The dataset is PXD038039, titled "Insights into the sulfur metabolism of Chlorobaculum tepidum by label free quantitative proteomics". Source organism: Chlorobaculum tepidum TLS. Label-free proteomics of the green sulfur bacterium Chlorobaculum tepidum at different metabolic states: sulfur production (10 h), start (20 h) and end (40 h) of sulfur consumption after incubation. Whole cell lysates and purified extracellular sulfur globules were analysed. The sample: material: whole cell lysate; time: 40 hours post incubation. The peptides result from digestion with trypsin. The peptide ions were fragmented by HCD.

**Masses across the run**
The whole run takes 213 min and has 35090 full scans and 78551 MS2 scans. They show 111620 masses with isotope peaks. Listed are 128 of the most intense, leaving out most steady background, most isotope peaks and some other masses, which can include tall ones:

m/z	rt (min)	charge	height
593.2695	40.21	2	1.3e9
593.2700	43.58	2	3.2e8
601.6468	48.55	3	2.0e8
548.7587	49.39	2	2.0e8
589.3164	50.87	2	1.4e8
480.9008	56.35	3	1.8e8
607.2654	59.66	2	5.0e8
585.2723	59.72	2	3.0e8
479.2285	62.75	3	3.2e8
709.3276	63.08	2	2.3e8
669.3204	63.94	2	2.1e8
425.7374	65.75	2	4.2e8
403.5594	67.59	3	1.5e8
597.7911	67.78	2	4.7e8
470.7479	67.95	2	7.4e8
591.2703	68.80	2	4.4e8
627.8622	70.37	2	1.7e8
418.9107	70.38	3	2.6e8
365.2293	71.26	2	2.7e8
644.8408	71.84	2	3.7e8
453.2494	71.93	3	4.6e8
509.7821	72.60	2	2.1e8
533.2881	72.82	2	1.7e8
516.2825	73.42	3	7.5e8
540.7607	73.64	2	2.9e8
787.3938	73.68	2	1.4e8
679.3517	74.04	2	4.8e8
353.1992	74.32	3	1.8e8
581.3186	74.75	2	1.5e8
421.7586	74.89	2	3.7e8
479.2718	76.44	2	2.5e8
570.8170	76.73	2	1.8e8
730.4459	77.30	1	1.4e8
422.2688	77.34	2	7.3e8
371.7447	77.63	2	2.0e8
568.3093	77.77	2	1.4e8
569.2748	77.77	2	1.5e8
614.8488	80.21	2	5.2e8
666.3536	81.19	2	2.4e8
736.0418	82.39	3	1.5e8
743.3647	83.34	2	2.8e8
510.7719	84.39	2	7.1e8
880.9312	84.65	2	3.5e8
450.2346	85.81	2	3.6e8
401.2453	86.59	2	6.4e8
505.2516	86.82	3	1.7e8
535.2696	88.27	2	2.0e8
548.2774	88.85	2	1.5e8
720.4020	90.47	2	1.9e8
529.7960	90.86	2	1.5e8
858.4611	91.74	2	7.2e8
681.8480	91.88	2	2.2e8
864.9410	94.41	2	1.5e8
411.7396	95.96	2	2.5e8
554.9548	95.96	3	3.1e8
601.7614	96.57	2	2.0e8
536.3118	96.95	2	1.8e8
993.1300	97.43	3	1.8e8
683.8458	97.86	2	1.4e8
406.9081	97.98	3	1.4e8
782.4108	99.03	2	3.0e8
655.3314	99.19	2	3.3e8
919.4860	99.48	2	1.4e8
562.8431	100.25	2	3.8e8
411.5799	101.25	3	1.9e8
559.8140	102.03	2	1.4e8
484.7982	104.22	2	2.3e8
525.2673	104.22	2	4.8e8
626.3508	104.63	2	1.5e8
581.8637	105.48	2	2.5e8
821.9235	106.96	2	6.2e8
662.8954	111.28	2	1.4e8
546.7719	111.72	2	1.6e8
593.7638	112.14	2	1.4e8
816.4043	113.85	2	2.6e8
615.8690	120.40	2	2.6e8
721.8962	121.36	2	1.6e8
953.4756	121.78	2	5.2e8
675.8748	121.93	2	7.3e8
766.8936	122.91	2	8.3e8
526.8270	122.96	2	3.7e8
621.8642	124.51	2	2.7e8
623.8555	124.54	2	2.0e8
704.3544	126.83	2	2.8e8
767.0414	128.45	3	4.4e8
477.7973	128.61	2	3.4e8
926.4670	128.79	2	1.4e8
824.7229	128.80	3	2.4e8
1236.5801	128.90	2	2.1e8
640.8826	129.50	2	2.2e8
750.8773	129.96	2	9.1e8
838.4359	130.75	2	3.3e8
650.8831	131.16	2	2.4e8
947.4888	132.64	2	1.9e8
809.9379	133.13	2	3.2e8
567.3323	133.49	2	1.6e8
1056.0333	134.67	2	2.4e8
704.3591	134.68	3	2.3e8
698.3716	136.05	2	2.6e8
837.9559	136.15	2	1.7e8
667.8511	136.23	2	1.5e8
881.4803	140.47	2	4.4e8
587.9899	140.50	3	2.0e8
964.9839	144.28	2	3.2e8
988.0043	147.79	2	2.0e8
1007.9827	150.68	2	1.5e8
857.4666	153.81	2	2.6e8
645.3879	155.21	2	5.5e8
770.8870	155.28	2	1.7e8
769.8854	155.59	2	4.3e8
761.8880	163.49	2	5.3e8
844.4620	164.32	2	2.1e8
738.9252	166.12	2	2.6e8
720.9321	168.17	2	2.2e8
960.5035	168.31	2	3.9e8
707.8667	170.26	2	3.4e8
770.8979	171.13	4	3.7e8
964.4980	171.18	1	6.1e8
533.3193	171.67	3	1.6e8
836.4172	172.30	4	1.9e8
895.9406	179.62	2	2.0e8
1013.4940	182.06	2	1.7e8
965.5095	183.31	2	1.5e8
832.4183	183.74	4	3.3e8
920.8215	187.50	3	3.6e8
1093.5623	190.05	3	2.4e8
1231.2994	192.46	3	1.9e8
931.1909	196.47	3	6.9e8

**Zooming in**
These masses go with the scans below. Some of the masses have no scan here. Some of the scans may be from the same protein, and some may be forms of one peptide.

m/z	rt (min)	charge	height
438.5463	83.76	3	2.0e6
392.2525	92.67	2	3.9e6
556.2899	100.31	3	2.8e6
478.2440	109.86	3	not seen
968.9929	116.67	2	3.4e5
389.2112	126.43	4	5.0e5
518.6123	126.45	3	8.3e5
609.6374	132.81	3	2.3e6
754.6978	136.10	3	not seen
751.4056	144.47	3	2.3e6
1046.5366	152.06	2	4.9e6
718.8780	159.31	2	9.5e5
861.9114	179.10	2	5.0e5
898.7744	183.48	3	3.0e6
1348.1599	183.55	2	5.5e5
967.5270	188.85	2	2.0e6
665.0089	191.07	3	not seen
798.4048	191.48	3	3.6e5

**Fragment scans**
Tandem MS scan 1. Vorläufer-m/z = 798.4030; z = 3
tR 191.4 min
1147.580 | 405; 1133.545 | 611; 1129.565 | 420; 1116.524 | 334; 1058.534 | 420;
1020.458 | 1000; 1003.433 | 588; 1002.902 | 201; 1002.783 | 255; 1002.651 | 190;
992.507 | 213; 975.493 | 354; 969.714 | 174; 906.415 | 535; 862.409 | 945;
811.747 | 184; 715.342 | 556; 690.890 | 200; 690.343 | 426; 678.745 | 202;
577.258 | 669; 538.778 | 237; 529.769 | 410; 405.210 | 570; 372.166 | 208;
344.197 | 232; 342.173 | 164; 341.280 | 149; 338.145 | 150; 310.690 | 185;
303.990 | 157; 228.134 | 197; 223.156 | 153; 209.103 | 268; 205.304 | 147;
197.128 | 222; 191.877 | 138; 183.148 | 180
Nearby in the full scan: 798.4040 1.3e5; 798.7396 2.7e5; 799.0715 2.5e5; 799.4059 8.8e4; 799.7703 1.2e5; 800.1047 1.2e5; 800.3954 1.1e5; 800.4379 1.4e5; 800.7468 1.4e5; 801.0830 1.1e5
Assigned peaks: 209.103 [b2], 228.134 [internal LN], 372.166 [b3], 405.210 [y3], 529.769 [b9-H2O^2], 538.778 [b9^2], 577.258 [y5], 690.343 [y6], 715.342 [b6], 862.409 [b7], 906.415 [y8], 975.493 [b8], 1003.433 [y9-NH3], 1020.458 [y9], 1058.534 [b9-H2O], 1116.524 [y10-NH3], 1129.565 [b10-H2O], 1133.545 [y10], 1147.580 [b10]
Call: AHYTIEFITAILNSEIGDTER (prob. 0.99)
From: DNA polymerase III subunit alpha (dnaE, Q8KE50)

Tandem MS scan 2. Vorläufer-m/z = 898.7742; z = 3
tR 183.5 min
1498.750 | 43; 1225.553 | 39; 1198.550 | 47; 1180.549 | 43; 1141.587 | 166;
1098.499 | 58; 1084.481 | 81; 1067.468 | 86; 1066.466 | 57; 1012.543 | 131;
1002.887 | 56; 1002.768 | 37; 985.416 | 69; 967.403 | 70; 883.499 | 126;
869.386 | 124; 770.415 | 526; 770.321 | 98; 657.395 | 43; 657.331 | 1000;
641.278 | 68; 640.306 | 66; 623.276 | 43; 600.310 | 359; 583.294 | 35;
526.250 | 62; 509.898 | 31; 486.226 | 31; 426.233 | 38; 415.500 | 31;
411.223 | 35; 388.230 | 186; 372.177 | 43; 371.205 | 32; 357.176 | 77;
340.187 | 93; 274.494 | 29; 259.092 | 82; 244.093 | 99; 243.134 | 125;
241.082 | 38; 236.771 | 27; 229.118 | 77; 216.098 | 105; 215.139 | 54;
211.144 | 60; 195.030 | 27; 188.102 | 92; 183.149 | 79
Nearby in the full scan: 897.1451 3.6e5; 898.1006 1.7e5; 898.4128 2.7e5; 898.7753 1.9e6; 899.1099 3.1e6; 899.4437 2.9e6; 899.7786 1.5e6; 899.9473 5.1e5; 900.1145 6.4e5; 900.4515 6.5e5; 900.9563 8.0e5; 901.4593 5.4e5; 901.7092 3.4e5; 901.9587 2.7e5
Assigned peaks: 183.149 [internal PI-CO], 188.102 [a2], 211.144 [internal PI], 215.139 [internal IE-CO], 216.098 [b2], 229.118 [internal EV], 241.082 [internal EE-H2O], 243.134 [internal IE], 244.093 [internal DQ], 259.092 [internal EE], 340.187 [internal PIE], 357.176 [internal LDQ], 371.205 [y3-NH3], 372.177 [internal LEE], 388.230 [y3], 411.223 [internal PIEA], 426.233 [b4], 486.226 [y4-NH3], 526.250 [internal PIEAD], 600.310 [y5], 640.306 [y6-NH3], 641.278 [internal PIEADD], 657.331 [y6], 770.415 [y7], 883.499 [y8], 967.403 [b9-H2O], 985.416 [b9], 1012.543 [y9], 1066.466 [b10-H2O], 1084.481 [b10], 1141.587 [y10]
Call: NTPIEADDEVLDQLEEILGPDNVR (prob. 0.90)
From: DNA polymerase III subunit alpha (dnaE, Q8KE50)

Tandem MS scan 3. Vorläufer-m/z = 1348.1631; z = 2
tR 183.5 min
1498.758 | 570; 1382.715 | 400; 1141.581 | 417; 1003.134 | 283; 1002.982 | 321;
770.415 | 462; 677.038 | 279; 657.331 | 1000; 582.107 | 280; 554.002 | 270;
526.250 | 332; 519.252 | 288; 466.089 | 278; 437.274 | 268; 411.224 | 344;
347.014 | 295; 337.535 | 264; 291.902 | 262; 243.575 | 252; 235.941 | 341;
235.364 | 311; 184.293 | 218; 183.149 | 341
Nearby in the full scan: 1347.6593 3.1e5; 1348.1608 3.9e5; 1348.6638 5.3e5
Assigned peaks: 411.224 [internal PIEA], 526.250 [internal PIEAD], 657.331 [y6], 770.415 [y7], 1141.581 [y10], 1382.715 [y12]
Call: NTPIEADDEVLDQLEEILGPDNVR at M+1 (prob. 0.60); else anything else (prob. 0.40)
From: DNA polymerase III subunit alpha (dnaE, Q8KE50), if the peptide is right

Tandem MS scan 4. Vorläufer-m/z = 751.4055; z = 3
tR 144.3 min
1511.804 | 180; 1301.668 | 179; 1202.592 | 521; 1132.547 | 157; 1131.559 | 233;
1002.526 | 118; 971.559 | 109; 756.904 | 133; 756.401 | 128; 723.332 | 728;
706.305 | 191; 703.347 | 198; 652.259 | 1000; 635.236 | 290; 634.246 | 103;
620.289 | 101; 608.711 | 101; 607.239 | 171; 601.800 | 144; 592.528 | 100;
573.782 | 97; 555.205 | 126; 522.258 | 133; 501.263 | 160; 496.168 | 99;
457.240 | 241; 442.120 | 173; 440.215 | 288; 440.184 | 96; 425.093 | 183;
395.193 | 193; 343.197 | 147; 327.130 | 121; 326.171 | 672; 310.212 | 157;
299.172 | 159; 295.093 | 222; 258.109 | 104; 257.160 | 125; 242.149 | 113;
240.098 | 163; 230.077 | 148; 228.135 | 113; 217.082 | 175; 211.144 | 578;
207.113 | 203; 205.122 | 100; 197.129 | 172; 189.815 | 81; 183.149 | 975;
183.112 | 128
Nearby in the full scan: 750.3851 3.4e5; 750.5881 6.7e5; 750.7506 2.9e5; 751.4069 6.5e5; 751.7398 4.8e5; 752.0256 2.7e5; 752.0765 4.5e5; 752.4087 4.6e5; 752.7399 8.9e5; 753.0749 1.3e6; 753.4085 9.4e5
Assigned peaks: 183.112 [b2-H2O], 440.215 [b4-H2O], 601.800 [y10^2], 703.347 [y5], 756.401 [y13^2], 756.904 [y13^2 13C], 1131.559 [y9], 1202.592 [y10], 1301.668 [y11], 1511.804 [y13]
Call: LSEQLGIPLVATNNVHYLDR (prob. 0.90)
From: DNA polymerase III subunit alpha (dnaE, Q8KE50)

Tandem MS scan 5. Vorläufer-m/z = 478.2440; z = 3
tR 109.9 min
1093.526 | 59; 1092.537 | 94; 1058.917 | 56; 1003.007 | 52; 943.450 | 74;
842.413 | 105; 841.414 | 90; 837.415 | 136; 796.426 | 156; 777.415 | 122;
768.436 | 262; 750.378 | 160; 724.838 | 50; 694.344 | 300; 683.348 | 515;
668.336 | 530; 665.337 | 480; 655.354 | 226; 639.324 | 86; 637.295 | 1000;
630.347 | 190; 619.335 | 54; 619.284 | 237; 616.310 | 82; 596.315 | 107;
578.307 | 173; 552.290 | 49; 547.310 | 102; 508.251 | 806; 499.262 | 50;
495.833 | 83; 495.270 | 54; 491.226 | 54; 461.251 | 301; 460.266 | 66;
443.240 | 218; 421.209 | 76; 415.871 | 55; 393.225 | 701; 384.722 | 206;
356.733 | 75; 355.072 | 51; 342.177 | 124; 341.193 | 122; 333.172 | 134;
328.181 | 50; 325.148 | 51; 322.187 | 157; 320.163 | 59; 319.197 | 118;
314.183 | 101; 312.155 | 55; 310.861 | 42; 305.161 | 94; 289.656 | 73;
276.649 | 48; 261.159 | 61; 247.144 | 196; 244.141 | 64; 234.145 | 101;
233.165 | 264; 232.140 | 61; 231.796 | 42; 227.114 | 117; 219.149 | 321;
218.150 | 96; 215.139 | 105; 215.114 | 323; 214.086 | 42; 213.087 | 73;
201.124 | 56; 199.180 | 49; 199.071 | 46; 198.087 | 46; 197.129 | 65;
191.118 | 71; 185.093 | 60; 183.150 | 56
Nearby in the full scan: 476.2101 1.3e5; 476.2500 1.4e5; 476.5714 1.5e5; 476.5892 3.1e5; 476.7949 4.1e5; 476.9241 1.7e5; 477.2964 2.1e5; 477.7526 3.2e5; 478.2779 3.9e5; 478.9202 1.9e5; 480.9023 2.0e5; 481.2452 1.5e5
Assigned peaks: 185.093 [b2], 201.124 [internal SL], 244.141 [internal SR], 289.656 [b6-H2O^2], 305.161 [y2-NH3], 322.187 [y2], 333.172 [b7-H2O^2], 341.193 [b3], 342.177 [b7^2], 393.225 [y3], 491.226 [y4-NH3], 495.270 [b5], 508.251 [y4], 578.307 [b6-H2O], 596.315 [b6], 616.310 [y11-NH3^2], 619.284 [y5-H2O], 637.295 [y5], 655.354 [a7], 665.337 [b7-H2O], 668.336 [y12^2], 683.348 [b7], 750.378 [y6], 768.436 [a8], 796.426 [b8], 837.415 [y7], 1092.537 [y10], 1093.526 [b11-H2O]
Call: PSRPGTSLEDAFR (prob. 0.99)
From: DNA polymerase III subunit alpha (dnaE, Q8KE50)

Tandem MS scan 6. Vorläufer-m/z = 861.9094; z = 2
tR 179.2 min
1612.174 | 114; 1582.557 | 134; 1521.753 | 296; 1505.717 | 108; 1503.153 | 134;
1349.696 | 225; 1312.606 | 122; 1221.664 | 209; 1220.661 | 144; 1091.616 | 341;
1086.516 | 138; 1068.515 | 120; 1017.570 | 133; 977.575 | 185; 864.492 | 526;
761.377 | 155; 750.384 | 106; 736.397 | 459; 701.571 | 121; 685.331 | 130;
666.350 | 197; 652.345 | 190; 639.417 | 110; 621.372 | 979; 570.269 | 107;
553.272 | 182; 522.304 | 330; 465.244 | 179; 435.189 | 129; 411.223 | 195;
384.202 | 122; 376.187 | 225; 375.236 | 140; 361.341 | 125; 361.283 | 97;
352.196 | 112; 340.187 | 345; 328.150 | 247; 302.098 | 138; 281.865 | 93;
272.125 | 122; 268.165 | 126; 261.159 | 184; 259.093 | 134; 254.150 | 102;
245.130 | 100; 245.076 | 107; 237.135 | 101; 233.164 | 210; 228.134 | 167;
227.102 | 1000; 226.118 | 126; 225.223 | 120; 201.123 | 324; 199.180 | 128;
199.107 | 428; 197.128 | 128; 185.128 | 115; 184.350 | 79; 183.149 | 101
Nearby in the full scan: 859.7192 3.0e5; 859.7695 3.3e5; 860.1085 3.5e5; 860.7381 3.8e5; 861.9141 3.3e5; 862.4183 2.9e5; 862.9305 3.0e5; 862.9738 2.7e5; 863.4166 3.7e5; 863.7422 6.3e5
Assigned peaks: 233.164 [a2], 261.159 [b2], 376.187 [b3], 465.244 [y4], 685.331 [y6]
Call: IFDLMAEFAGYGFNK (prob. 0.40); else anything else (prob. 0.60)
From: DNA polymerase III subunit alpha (dnaE, Q8KE50), if the peptide is right

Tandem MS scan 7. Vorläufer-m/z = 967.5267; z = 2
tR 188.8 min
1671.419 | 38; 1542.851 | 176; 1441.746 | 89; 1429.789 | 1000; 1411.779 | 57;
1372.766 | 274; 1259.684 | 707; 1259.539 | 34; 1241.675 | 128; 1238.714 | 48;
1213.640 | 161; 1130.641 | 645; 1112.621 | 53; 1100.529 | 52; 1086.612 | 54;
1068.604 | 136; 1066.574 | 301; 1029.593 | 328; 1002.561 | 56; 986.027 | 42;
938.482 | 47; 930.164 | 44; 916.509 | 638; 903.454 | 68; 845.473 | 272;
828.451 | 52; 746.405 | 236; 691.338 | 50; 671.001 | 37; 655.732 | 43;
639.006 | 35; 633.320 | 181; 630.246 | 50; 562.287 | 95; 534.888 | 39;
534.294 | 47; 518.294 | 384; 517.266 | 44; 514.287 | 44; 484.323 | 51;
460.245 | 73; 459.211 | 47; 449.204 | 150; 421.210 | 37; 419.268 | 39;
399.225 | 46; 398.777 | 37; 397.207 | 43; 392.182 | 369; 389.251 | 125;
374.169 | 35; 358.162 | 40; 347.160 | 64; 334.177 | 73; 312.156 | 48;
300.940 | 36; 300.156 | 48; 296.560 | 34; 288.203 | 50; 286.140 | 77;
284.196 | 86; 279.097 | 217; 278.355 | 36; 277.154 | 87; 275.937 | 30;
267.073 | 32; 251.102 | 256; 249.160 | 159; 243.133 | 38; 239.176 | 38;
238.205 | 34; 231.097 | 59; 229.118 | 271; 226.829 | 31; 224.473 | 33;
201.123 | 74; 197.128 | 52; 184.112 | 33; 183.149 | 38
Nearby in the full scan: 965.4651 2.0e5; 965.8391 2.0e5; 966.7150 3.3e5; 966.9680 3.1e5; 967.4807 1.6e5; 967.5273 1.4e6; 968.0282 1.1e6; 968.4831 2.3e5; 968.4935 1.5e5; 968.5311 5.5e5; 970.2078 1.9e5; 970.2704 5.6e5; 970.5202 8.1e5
Assigned peaks: 201.123 [a2], 229.118 [b2], 231.097 [internal ET], 243.133 [internal LE], 249.160 [internal YL-CO], 251.102 [internal DY-CO], 277.154 [internal YL], 279.097 [internal DY], 284.196 [internal LGL], 288.203 [y2], 300.156 [internal GLE], 334.177 [internal YLG], 358.162 [internal IDE], 374.169 [b3-H2O], 389.251 [y3], 392.182 [b3], 399.225 [internal AVID], 449.204 [internal DYLG], 459.211 [internal IDET], 518.294 [y4], 534.294 [a5], 562.287 [b5], 633.320 [y5], 746.405 [y6], 828.451 [y7-NH3], 845.473 [y7], 916.509 [y8], 1029.593 [y9], 1112.621 [y10-H2O], 1130.641 [y10], 1241.675 [y11-H2O], 1259.684 [y11], 1372.766 [y12], 1411.779 [y13-H2O], 1429.789 [y13]
Call: IDYLGLETLAVIDETLR (prob. 0.99)
From: DNA polymerase III subunit alpha (dnaE, Q8KE50)

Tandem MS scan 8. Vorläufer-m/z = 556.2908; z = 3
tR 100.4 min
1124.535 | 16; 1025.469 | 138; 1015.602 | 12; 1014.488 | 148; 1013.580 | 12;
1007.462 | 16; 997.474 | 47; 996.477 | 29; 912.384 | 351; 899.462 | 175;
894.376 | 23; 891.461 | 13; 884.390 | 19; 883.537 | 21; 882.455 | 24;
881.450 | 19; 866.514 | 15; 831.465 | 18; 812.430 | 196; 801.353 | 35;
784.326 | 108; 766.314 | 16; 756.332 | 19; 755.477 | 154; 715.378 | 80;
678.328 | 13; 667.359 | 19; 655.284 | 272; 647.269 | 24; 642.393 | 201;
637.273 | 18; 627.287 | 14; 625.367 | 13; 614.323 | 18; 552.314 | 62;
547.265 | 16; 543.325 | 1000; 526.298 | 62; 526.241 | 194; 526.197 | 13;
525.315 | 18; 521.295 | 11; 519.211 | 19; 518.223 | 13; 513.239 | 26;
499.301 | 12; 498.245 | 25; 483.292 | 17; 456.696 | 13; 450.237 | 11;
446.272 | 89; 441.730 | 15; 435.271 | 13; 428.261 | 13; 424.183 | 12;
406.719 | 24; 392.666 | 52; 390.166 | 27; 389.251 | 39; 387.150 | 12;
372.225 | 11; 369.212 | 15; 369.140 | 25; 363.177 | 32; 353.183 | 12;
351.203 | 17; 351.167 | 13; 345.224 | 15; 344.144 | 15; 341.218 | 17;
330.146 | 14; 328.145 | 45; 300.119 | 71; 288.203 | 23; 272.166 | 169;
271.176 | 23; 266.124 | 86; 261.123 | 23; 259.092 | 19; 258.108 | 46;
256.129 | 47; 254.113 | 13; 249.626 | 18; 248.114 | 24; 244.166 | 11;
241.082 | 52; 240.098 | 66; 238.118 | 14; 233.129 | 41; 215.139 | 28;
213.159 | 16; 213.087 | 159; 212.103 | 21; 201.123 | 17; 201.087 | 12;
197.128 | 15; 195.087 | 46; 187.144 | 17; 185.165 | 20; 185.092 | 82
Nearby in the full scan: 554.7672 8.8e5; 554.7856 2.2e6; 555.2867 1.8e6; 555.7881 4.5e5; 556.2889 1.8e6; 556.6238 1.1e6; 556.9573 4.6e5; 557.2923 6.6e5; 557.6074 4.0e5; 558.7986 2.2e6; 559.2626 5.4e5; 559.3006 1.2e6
Assigned peaks: 185.165 [internal LV-CO], 187.144 [internal TI-CO], 195.087 [b2], 197.128 [internal VP], 213.159 [internal LV], 215.139 [internal TI], 233.129 [internal PY-CO], 238.118 [internal PGT-H2O], 240.098 [internal EQ-H2O], 241.082 [internal EE-H2O], 248.114 [b3-H2O], 256.129 [internal PGT], 258.108 [internal EQ], 259.092 [internal EE], 261.123 [internal PY], 266.124 [b3], 271.176 [y2-NH3], 272.166 [y5^2], 288.203 [y2], 328.145 [b6^2], 341.218 [internal QLV], 363.177 [b4], 369.140 [internal EEQ-H2O], 369.212 [internal PGTI], 372.225 [y3-NH3], 387.150 [internal EEQ], 389.251 [y3], 390.166 [internal PYE], 392.666 [b7^2], 428.261 [y4-H2O], 446.272 [y4], 456.696 [b8^2], 498.245 [a5], 513.239 [b9^2], 519.211 [internal PYEE], 525.315 [y5-H2O], 526.241 [b5], 526.298 [y5-NH3], 543.325 [y5], 625.367 [y6-NH3], 627.287 [a6], 637.273 [b6-H2O], 642.393 [y6], 647.269 [internal PYEEQ], 655.284 [b6], 755.477 [y7], 756.332 [a7], 766.314 [b7-H2O], 784.326 [b7], 866.514 [y8-NH3], 883.537 [y8], 884.390 [a8], 894.376 [b8-H2O], 912.384 [b8], 997.474 [a9], 1007.462 [b9-H2O], 1025.469 [b9], 1124.535 [b10]
Call: HGAPYEEQLVPGTIR (prob. 0.99)
From: DNA polymerase III subunit alpha (dnaE, Q8KE50)

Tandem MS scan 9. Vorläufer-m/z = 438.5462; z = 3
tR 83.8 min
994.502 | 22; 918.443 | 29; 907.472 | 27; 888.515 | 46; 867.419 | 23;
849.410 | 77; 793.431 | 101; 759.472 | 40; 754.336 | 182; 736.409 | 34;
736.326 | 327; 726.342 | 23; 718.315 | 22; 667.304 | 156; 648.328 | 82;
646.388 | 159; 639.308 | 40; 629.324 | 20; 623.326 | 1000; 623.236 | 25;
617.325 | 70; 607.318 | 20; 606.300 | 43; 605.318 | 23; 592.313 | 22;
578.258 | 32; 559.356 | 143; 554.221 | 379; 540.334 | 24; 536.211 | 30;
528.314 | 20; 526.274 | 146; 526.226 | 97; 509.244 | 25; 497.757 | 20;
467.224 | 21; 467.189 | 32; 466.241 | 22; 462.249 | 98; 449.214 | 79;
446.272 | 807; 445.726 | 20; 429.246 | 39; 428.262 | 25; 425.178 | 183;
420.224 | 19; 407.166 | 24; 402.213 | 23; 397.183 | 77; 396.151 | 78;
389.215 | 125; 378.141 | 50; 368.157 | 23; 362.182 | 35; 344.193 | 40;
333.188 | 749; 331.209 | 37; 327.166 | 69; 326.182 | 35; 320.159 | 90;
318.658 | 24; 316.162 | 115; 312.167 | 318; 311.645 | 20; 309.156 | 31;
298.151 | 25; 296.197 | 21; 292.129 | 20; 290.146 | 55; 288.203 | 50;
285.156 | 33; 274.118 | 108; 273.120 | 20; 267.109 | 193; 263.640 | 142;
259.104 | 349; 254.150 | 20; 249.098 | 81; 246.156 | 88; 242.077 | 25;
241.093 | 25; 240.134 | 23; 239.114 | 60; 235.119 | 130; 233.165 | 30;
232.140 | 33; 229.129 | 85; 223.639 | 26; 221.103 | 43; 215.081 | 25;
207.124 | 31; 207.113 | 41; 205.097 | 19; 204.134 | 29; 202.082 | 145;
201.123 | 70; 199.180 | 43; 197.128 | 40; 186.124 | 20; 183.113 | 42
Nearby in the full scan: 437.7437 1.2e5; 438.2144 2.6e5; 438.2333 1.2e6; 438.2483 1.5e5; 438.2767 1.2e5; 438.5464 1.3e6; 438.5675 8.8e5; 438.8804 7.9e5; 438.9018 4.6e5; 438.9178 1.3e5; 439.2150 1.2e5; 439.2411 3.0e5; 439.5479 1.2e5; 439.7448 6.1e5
Assigned peaks: 241.093 [internal SNG-H2O], 259.104 [internal SNG], 263.640 [y4^2], 273.120 [y2-NH3], 285.156 [internal NGL], 290.146 [y2], 292.129 [a3], 312.167 [y5^2], 389.215 [y3], 445.726 [y8-NH3^2], 449.214 [internal PHVD], 497.757 [y9^2], 509.244 [y4-NH3], 526.274 [y4], 605.318 [y5-H2O], 606.300 [y5-NH3], 623.326 [y5], 736.409 [y6], 793.431 [y7], 907.472 [y8], 994.502 [y9]
Call: DGFSNGLPHVDR (prob. 0.99)
From: DNA polymerase III subunit alpha (dnaE, Q8KE50)
Probable second peptide in the scan: SAEHEISIISAR (3+, m/z 438.23): 246.156 [y2], 333.188 [y3], 425.178 [b4], 446.272 [y4], 554.221 [b5], 559.356 [y5], 646.388 [y6], 667.304 [b6], 754.336 [b7], 759.472 [y7], 867.419 [b8], 888.515 [y8]

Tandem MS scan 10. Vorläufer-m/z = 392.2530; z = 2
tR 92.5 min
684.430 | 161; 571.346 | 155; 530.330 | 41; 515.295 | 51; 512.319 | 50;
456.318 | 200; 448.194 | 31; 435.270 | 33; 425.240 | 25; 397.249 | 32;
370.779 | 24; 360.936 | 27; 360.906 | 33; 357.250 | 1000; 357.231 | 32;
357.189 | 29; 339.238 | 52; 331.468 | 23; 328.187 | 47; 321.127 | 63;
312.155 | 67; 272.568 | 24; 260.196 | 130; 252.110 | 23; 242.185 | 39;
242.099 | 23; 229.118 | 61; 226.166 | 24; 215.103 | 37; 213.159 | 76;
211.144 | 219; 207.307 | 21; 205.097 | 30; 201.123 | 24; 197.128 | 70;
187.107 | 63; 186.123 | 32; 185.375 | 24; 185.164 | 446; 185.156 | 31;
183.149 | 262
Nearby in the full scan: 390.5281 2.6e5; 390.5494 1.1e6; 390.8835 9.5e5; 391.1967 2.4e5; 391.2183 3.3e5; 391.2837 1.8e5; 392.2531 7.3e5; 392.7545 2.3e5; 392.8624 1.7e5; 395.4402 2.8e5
Assigned peaks: 183.149 [internal PL-CO], 185.164 [a2], 187.107 [internal DV-CO], 197.128 [internal VP], 201.123 [internal LD-CO], 211.144 [internal PL], 213.159 [b2], 215.103 [internal DV], 229.118 [internal LD], 242.185 [y2-H2O], 260.196 [y2], 312.155 [internal DVP], 328.187 [b3], 339.238 [y3-H2O], 357.250 [y3], 425.240 [internal LDVP], 456.318 [y4], 571.346 [y5], 684.430 [y6]
Call: VLDVPLK (prob. 0.99)
From: DNA polymerase III subunit alpha (dnaE, Q8KE50)

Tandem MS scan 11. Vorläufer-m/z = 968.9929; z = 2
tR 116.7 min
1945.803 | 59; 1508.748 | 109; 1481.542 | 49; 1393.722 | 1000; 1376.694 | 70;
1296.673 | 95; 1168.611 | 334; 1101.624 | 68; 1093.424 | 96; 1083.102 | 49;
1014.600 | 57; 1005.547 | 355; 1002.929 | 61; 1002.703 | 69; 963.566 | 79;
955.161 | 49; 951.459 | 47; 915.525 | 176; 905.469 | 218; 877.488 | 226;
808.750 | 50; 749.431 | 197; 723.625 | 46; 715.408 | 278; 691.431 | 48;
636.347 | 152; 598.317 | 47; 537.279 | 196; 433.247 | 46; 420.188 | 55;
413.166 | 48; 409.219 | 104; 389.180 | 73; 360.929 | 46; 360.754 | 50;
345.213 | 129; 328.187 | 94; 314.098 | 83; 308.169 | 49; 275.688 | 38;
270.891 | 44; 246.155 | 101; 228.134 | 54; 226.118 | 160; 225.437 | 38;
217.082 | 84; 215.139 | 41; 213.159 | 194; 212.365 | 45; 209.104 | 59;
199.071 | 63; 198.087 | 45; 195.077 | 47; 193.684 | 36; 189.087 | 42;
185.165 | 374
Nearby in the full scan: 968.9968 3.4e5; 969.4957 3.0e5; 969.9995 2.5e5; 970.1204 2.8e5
Assigned peaks: 185.165 [a2], 189.087 [internal DT-CO], 199.071 [internal DT-H2O], 213.159 [b2], 217.082 [internal DT], 226.118 [internal PQ], 228.134 [internal VQ], 246.155 [y2], 328.187 [b3], 389.180 [internal PQY], 409.219 [y3], 420.188 [internal QYQ], 537.279 [y4], 636.347 [y5], 749.431 [y6], 877.488 [y7], 1005.547 [y8], 1168.611 [y9], 1296.673 [y10], 1376.694 [y11-NH3], 1393.722 [y11], 1508.748 [y12]
Call: LVDTDPQYQQLVQYAR (prob. 0.99)
From: DNA polymerase III subunit alpha (dnaE, Q8KE50)
Probable second peptide in the scan: AHVSYM(ox)TDGDFYGSEQSVTVPAATTVR (3+, m/z 969.11): 209.104 [b2], 308.169 [b3], 715.408 [y7], 915.525 [y9], 1014.600 [y10], 1093.424 [b10], 1101.624 [y11]

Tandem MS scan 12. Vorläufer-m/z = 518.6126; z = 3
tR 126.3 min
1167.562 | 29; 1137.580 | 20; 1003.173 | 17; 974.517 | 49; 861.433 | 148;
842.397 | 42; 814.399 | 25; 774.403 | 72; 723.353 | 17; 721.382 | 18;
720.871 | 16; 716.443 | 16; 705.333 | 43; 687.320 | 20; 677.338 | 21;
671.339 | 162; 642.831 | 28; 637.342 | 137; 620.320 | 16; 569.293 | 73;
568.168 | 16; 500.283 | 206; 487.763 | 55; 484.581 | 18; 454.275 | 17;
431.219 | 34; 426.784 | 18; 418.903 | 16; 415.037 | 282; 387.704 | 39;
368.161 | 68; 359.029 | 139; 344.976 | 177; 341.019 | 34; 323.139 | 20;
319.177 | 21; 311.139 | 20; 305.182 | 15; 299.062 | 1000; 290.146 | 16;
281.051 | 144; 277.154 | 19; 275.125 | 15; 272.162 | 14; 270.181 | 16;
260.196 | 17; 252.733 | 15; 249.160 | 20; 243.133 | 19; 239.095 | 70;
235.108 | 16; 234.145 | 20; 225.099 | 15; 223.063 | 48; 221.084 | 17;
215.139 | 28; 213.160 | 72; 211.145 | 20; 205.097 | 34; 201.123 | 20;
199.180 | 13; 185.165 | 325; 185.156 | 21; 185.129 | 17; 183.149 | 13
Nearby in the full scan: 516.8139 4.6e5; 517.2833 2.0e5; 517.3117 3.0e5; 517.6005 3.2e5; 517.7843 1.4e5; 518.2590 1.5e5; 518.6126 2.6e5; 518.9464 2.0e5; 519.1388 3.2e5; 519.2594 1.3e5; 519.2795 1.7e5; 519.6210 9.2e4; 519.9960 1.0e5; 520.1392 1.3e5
Assigned peaks: 185.165 [a2], 213.160 [b2], 270.181 [b3], 290.146 [y2], 319.177 [y5^2], 368.161 [internal GFY], 387.704 [y6^2], 431.219 [y7^2], 487.763 [y8^2], 500.283 [y4], 569.293 [y9^2], 620.320 [y5-NH3], 637.342 [y5], 642.831 [y10^2], 671.339 [y11^2], 720.871 [y12^2], 774.403 [y6], 861.433 [y7], 974.517 [y8], 1137.580 [y9]
Call: LVGFYLSHHPLDR (prob. 0.99)
From: DNA polymerase III subunit alpha (dnaE, Q8KE50)

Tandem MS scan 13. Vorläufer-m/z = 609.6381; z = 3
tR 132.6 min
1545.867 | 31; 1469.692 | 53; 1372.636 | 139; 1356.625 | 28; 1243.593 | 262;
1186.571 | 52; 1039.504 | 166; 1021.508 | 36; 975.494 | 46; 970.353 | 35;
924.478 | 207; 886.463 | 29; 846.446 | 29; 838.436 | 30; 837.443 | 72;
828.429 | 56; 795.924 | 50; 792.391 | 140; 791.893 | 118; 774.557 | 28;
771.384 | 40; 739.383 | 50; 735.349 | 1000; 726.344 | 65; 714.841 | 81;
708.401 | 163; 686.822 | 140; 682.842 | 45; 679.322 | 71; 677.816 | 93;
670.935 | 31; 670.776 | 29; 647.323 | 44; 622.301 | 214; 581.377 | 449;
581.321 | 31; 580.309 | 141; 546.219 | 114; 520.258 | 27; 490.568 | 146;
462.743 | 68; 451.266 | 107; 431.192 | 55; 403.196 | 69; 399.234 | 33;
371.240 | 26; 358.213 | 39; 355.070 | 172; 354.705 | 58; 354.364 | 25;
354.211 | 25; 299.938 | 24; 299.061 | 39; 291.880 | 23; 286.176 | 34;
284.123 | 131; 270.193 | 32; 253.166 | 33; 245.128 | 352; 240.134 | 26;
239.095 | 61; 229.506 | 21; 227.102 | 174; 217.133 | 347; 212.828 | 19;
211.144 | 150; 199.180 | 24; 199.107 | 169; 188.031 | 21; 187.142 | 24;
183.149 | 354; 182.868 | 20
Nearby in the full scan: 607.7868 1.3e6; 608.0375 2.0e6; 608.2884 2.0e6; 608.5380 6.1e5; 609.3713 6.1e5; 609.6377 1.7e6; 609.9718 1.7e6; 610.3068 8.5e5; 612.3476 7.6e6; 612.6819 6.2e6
Assigned peaks: 183.149 [internal PL-CO], 199.107 [internal PE-CO], 211.144 [internal PL], 217.133 [a2], 227.102 [internal PE], 245.128 [b2], 270.193 [y2-H2O], 284.123 [internal PEG], 354.705 [y5^2], 358.213 [b3], 431.192 [internal PEGF], 451.266 [y3], 462.743 [y7^2], 490.568 [y12^3], 520.258 [y8^2], 546.219 [internal PEGFD], 580.309 [y4], 622.301 [y10^2], 677.816 [y11-H2O^2], 686.822 [y11^2], 708.401 [y5], 726.344 [y12-H2O^2], 735.349 [y12^2], 791.893 [y13^2], 792.391 [y13^2 13C], 837.443 [y6], 924.478 [y7], 1039.504 [y8], 1186.571 [y9], 1243.593 [y10], 1372.636 [y11], 1469.692 [y12]
Call: FPLPEGFDSEKEYLR (prob. 0.99)
From: DNA polymerase III subunit alpha (dnaE, Q8KE50)

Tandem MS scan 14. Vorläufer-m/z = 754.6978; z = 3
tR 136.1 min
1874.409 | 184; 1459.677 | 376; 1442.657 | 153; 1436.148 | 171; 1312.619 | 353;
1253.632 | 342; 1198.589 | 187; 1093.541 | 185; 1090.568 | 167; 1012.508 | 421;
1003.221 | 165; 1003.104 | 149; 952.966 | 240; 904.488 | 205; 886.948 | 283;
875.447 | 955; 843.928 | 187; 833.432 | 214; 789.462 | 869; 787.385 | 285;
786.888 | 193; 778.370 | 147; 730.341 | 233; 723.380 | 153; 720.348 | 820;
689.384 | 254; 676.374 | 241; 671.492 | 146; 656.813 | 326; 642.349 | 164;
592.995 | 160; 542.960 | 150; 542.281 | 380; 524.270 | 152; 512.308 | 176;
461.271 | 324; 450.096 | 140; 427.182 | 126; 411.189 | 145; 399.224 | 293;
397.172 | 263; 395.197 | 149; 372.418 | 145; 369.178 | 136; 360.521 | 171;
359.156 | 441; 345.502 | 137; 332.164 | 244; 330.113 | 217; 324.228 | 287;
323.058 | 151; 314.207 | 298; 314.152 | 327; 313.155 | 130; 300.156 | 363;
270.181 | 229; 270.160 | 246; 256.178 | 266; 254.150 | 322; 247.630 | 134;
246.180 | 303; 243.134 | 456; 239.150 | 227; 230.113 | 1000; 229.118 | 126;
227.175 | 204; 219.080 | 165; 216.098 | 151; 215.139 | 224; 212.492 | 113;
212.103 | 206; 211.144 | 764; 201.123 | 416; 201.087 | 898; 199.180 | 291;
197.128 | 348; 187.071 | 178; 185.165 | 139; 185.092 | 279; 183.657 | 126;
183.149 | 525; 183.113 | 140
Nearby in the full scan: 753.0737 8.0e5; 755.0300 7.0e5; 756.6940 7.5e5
Assigned peaks: 212.103 [b3-H2O], 230.113 [b3], 246.180 [y2], 300.156 [internal GEL], 314.152 [internal MSL-H2O], 314.207 [internal SLL], 332.164 [internal MSL], 359.156 [b4], 461.271 [y4], 542.281 [y10^2], 656.813 [y12^2], 689.384 [y6], 730.341 [y13^2], 778.370 [y14-NH3^2], 786.888 [y14^2], 787.385 [y14^2 13C], 875.447 [y8], 886.948 [y16^2], 1012.508 [y9], 1312.619 [y12], 1442.657 [y13-NH3], 1459.677 [y13]
Call: SAAEMSLLFDNAHGELDNTVK (prob. 0.99)
From: DNA polymerase III subunit alpha (dnaE, Q8KE50)
Probable second peptide in the scan: VRYWDLPYQIR (2+, m/z 754.90): 256.178 [b2], 676.374 [y5], 720.348 [b5], 789.462 [y6], 833.432 [b6], 904.488 [y7], 1090.568 [y8], 1093.541 [b8], 1253.632 [y9]

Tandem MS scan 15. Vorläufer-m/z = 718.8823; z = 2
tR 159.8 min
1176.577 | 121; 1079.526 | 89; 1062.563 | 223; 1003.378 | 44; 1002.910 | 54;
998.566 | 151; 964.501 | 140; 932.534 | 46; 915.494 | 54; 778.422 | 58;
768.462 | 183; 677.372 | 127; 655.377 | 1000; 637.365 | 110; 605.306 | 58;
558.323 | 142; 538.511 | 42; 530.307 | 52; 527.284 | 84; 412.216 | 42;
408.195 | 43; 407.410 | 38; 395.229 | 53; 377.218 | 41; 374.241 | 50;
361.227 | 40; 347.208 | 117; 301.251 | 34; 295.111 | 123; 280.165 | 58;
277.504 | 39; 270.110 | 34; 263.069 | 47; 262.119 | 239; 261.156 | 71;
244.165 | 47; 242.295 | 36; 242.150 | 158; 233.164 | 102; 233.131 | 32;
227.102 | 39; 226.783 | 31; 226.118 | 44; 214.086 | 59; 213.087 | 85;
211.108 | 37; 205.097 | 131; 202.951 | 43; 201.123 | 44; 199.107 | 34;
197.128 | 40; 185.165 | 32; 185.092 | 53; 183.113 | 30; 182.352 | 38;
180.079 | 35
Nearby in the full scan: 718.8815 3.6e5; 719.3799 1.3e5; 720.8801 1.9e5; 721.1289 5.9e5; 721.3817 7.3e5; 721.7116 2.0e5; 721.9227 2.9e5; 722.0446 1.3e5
Assigned peaks: 183.113 [internal SI-H2O], 185.092 [internal PS], 201.123 [internal SI], 205.097 [b2], 261.156 [y2], 262.119 [b3], 295.111 [internal FM(ox)], 374.241 [y3], 395.229 [internal LPPS], 408.195 [internal IFM(ox)], 412.216 [internal PSIN], 558.323 [y5], 605.306 [b6-CH4SO], 637.365 [y6-H2O], 655.377 [y6], 768.462 [y7], 915.494 [y8], 998.566 [y9-CH4SO], 1062.563 [y9]
Call: GFGIFM(ox)LPPSINK (prob. 0.99)
From: DNA polymerase III subunit alpha (dnaE, Q8KE50)

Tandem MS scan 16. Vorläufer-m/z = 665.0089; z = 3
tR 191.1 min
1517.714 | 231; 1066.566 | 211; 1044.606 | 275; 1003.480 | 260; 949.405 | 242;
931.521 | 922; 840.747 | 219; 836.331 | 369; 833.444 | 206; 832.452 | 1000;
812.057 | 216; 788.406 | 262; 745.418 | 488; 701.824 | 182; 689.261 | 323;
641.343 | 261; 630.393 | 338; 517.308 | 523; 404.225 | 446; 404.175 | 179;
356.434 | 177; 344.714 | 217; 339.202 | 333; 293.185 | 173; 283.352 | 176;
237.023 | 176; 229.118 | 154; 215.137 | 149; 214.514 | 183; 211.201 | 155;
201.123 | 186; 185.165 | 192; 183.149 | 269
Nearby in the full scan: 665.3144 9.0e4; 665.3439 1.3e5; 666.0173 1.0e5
Assigned peaks: 201.123 [internal DL-CO], 229.118 [internal DL], 404.225 [y4], 517.308 [y5], 630.393 [y6], 689.261 [b6], 745.418 [y7], 832.452 [y8], 836.331 [b7], 931.521 [y9], 949.405 [b8], 1044.606 [y10]
Call: M(ox)GYSAYFLIVSDLIAASR (prob. 0.99)
From: DNA polymerase III subunit alpha (dnaE, Q8KE50)

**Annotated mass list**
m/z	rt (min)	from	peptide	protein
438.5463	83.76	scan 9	DGFSNGLPHVDR	dnaE
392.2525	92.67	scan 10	VLDVPLK	dnaE
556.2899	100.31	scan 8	HGAPYEEQLVPGTIR	dnaE
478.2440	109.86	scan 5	PSRPGTSLEDAFR	dnaE
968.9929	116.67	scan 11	LVDTDPQYQQLVQYAR	dnaE
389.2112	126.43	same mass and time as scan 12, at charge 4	LVGFYLSHHPLDR	dnaE
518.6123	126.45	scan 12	LVGFYLSHHPLDR	dnaE
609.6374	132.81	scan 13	FPLPEGFDSEKEYLR	dnaE
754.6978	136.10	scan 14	SAAEMSLLFDNAHGELDNTVK	dnaE
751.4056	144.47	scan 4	LSEQLGIPLVATNNVHYLDR	dnaE
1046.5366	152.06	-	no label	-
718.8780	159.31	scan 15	GFGIFM(ox)LPPSINK	dnaE
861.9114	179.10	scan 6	IFDLMAEFAGYGFNK (only a guess)	dnaE, if the peptide is right
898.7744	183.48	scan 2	NTPIEADDEVLDQLEEILGPDNVR	dnaE
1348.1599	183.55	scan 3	NTPIEADDEVLDQLEEILGPDNVR at M+1 (uncertain)	dnaE, if the peptide is right
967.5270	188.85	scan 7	IDYLGLETLAVIDETLR	dnaE
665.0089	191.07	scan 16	M(ox)GYSAYFLIVSDLIAASR	dnaE
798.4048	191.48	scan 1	AHYTIEFITAILNSEIGDTER	dnaE

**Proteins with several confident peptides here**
- Scans 1, 2, 4, 5, 7, 8, 9, 10, 11, 12, 13, 14, 15 and 16: 14 peptides of DNA polymerase III subunit alpha (dnaE, Q8KE50). These scans cover residues 114-125, 180-214, 249-269, 288-302, 338-355, 451-457, 467-479, 487-502, 583-599, 802-822, 832-844, 988-1000 and 1164-1187 of its 1190 residues. Scans 3 and 6 may belong here too.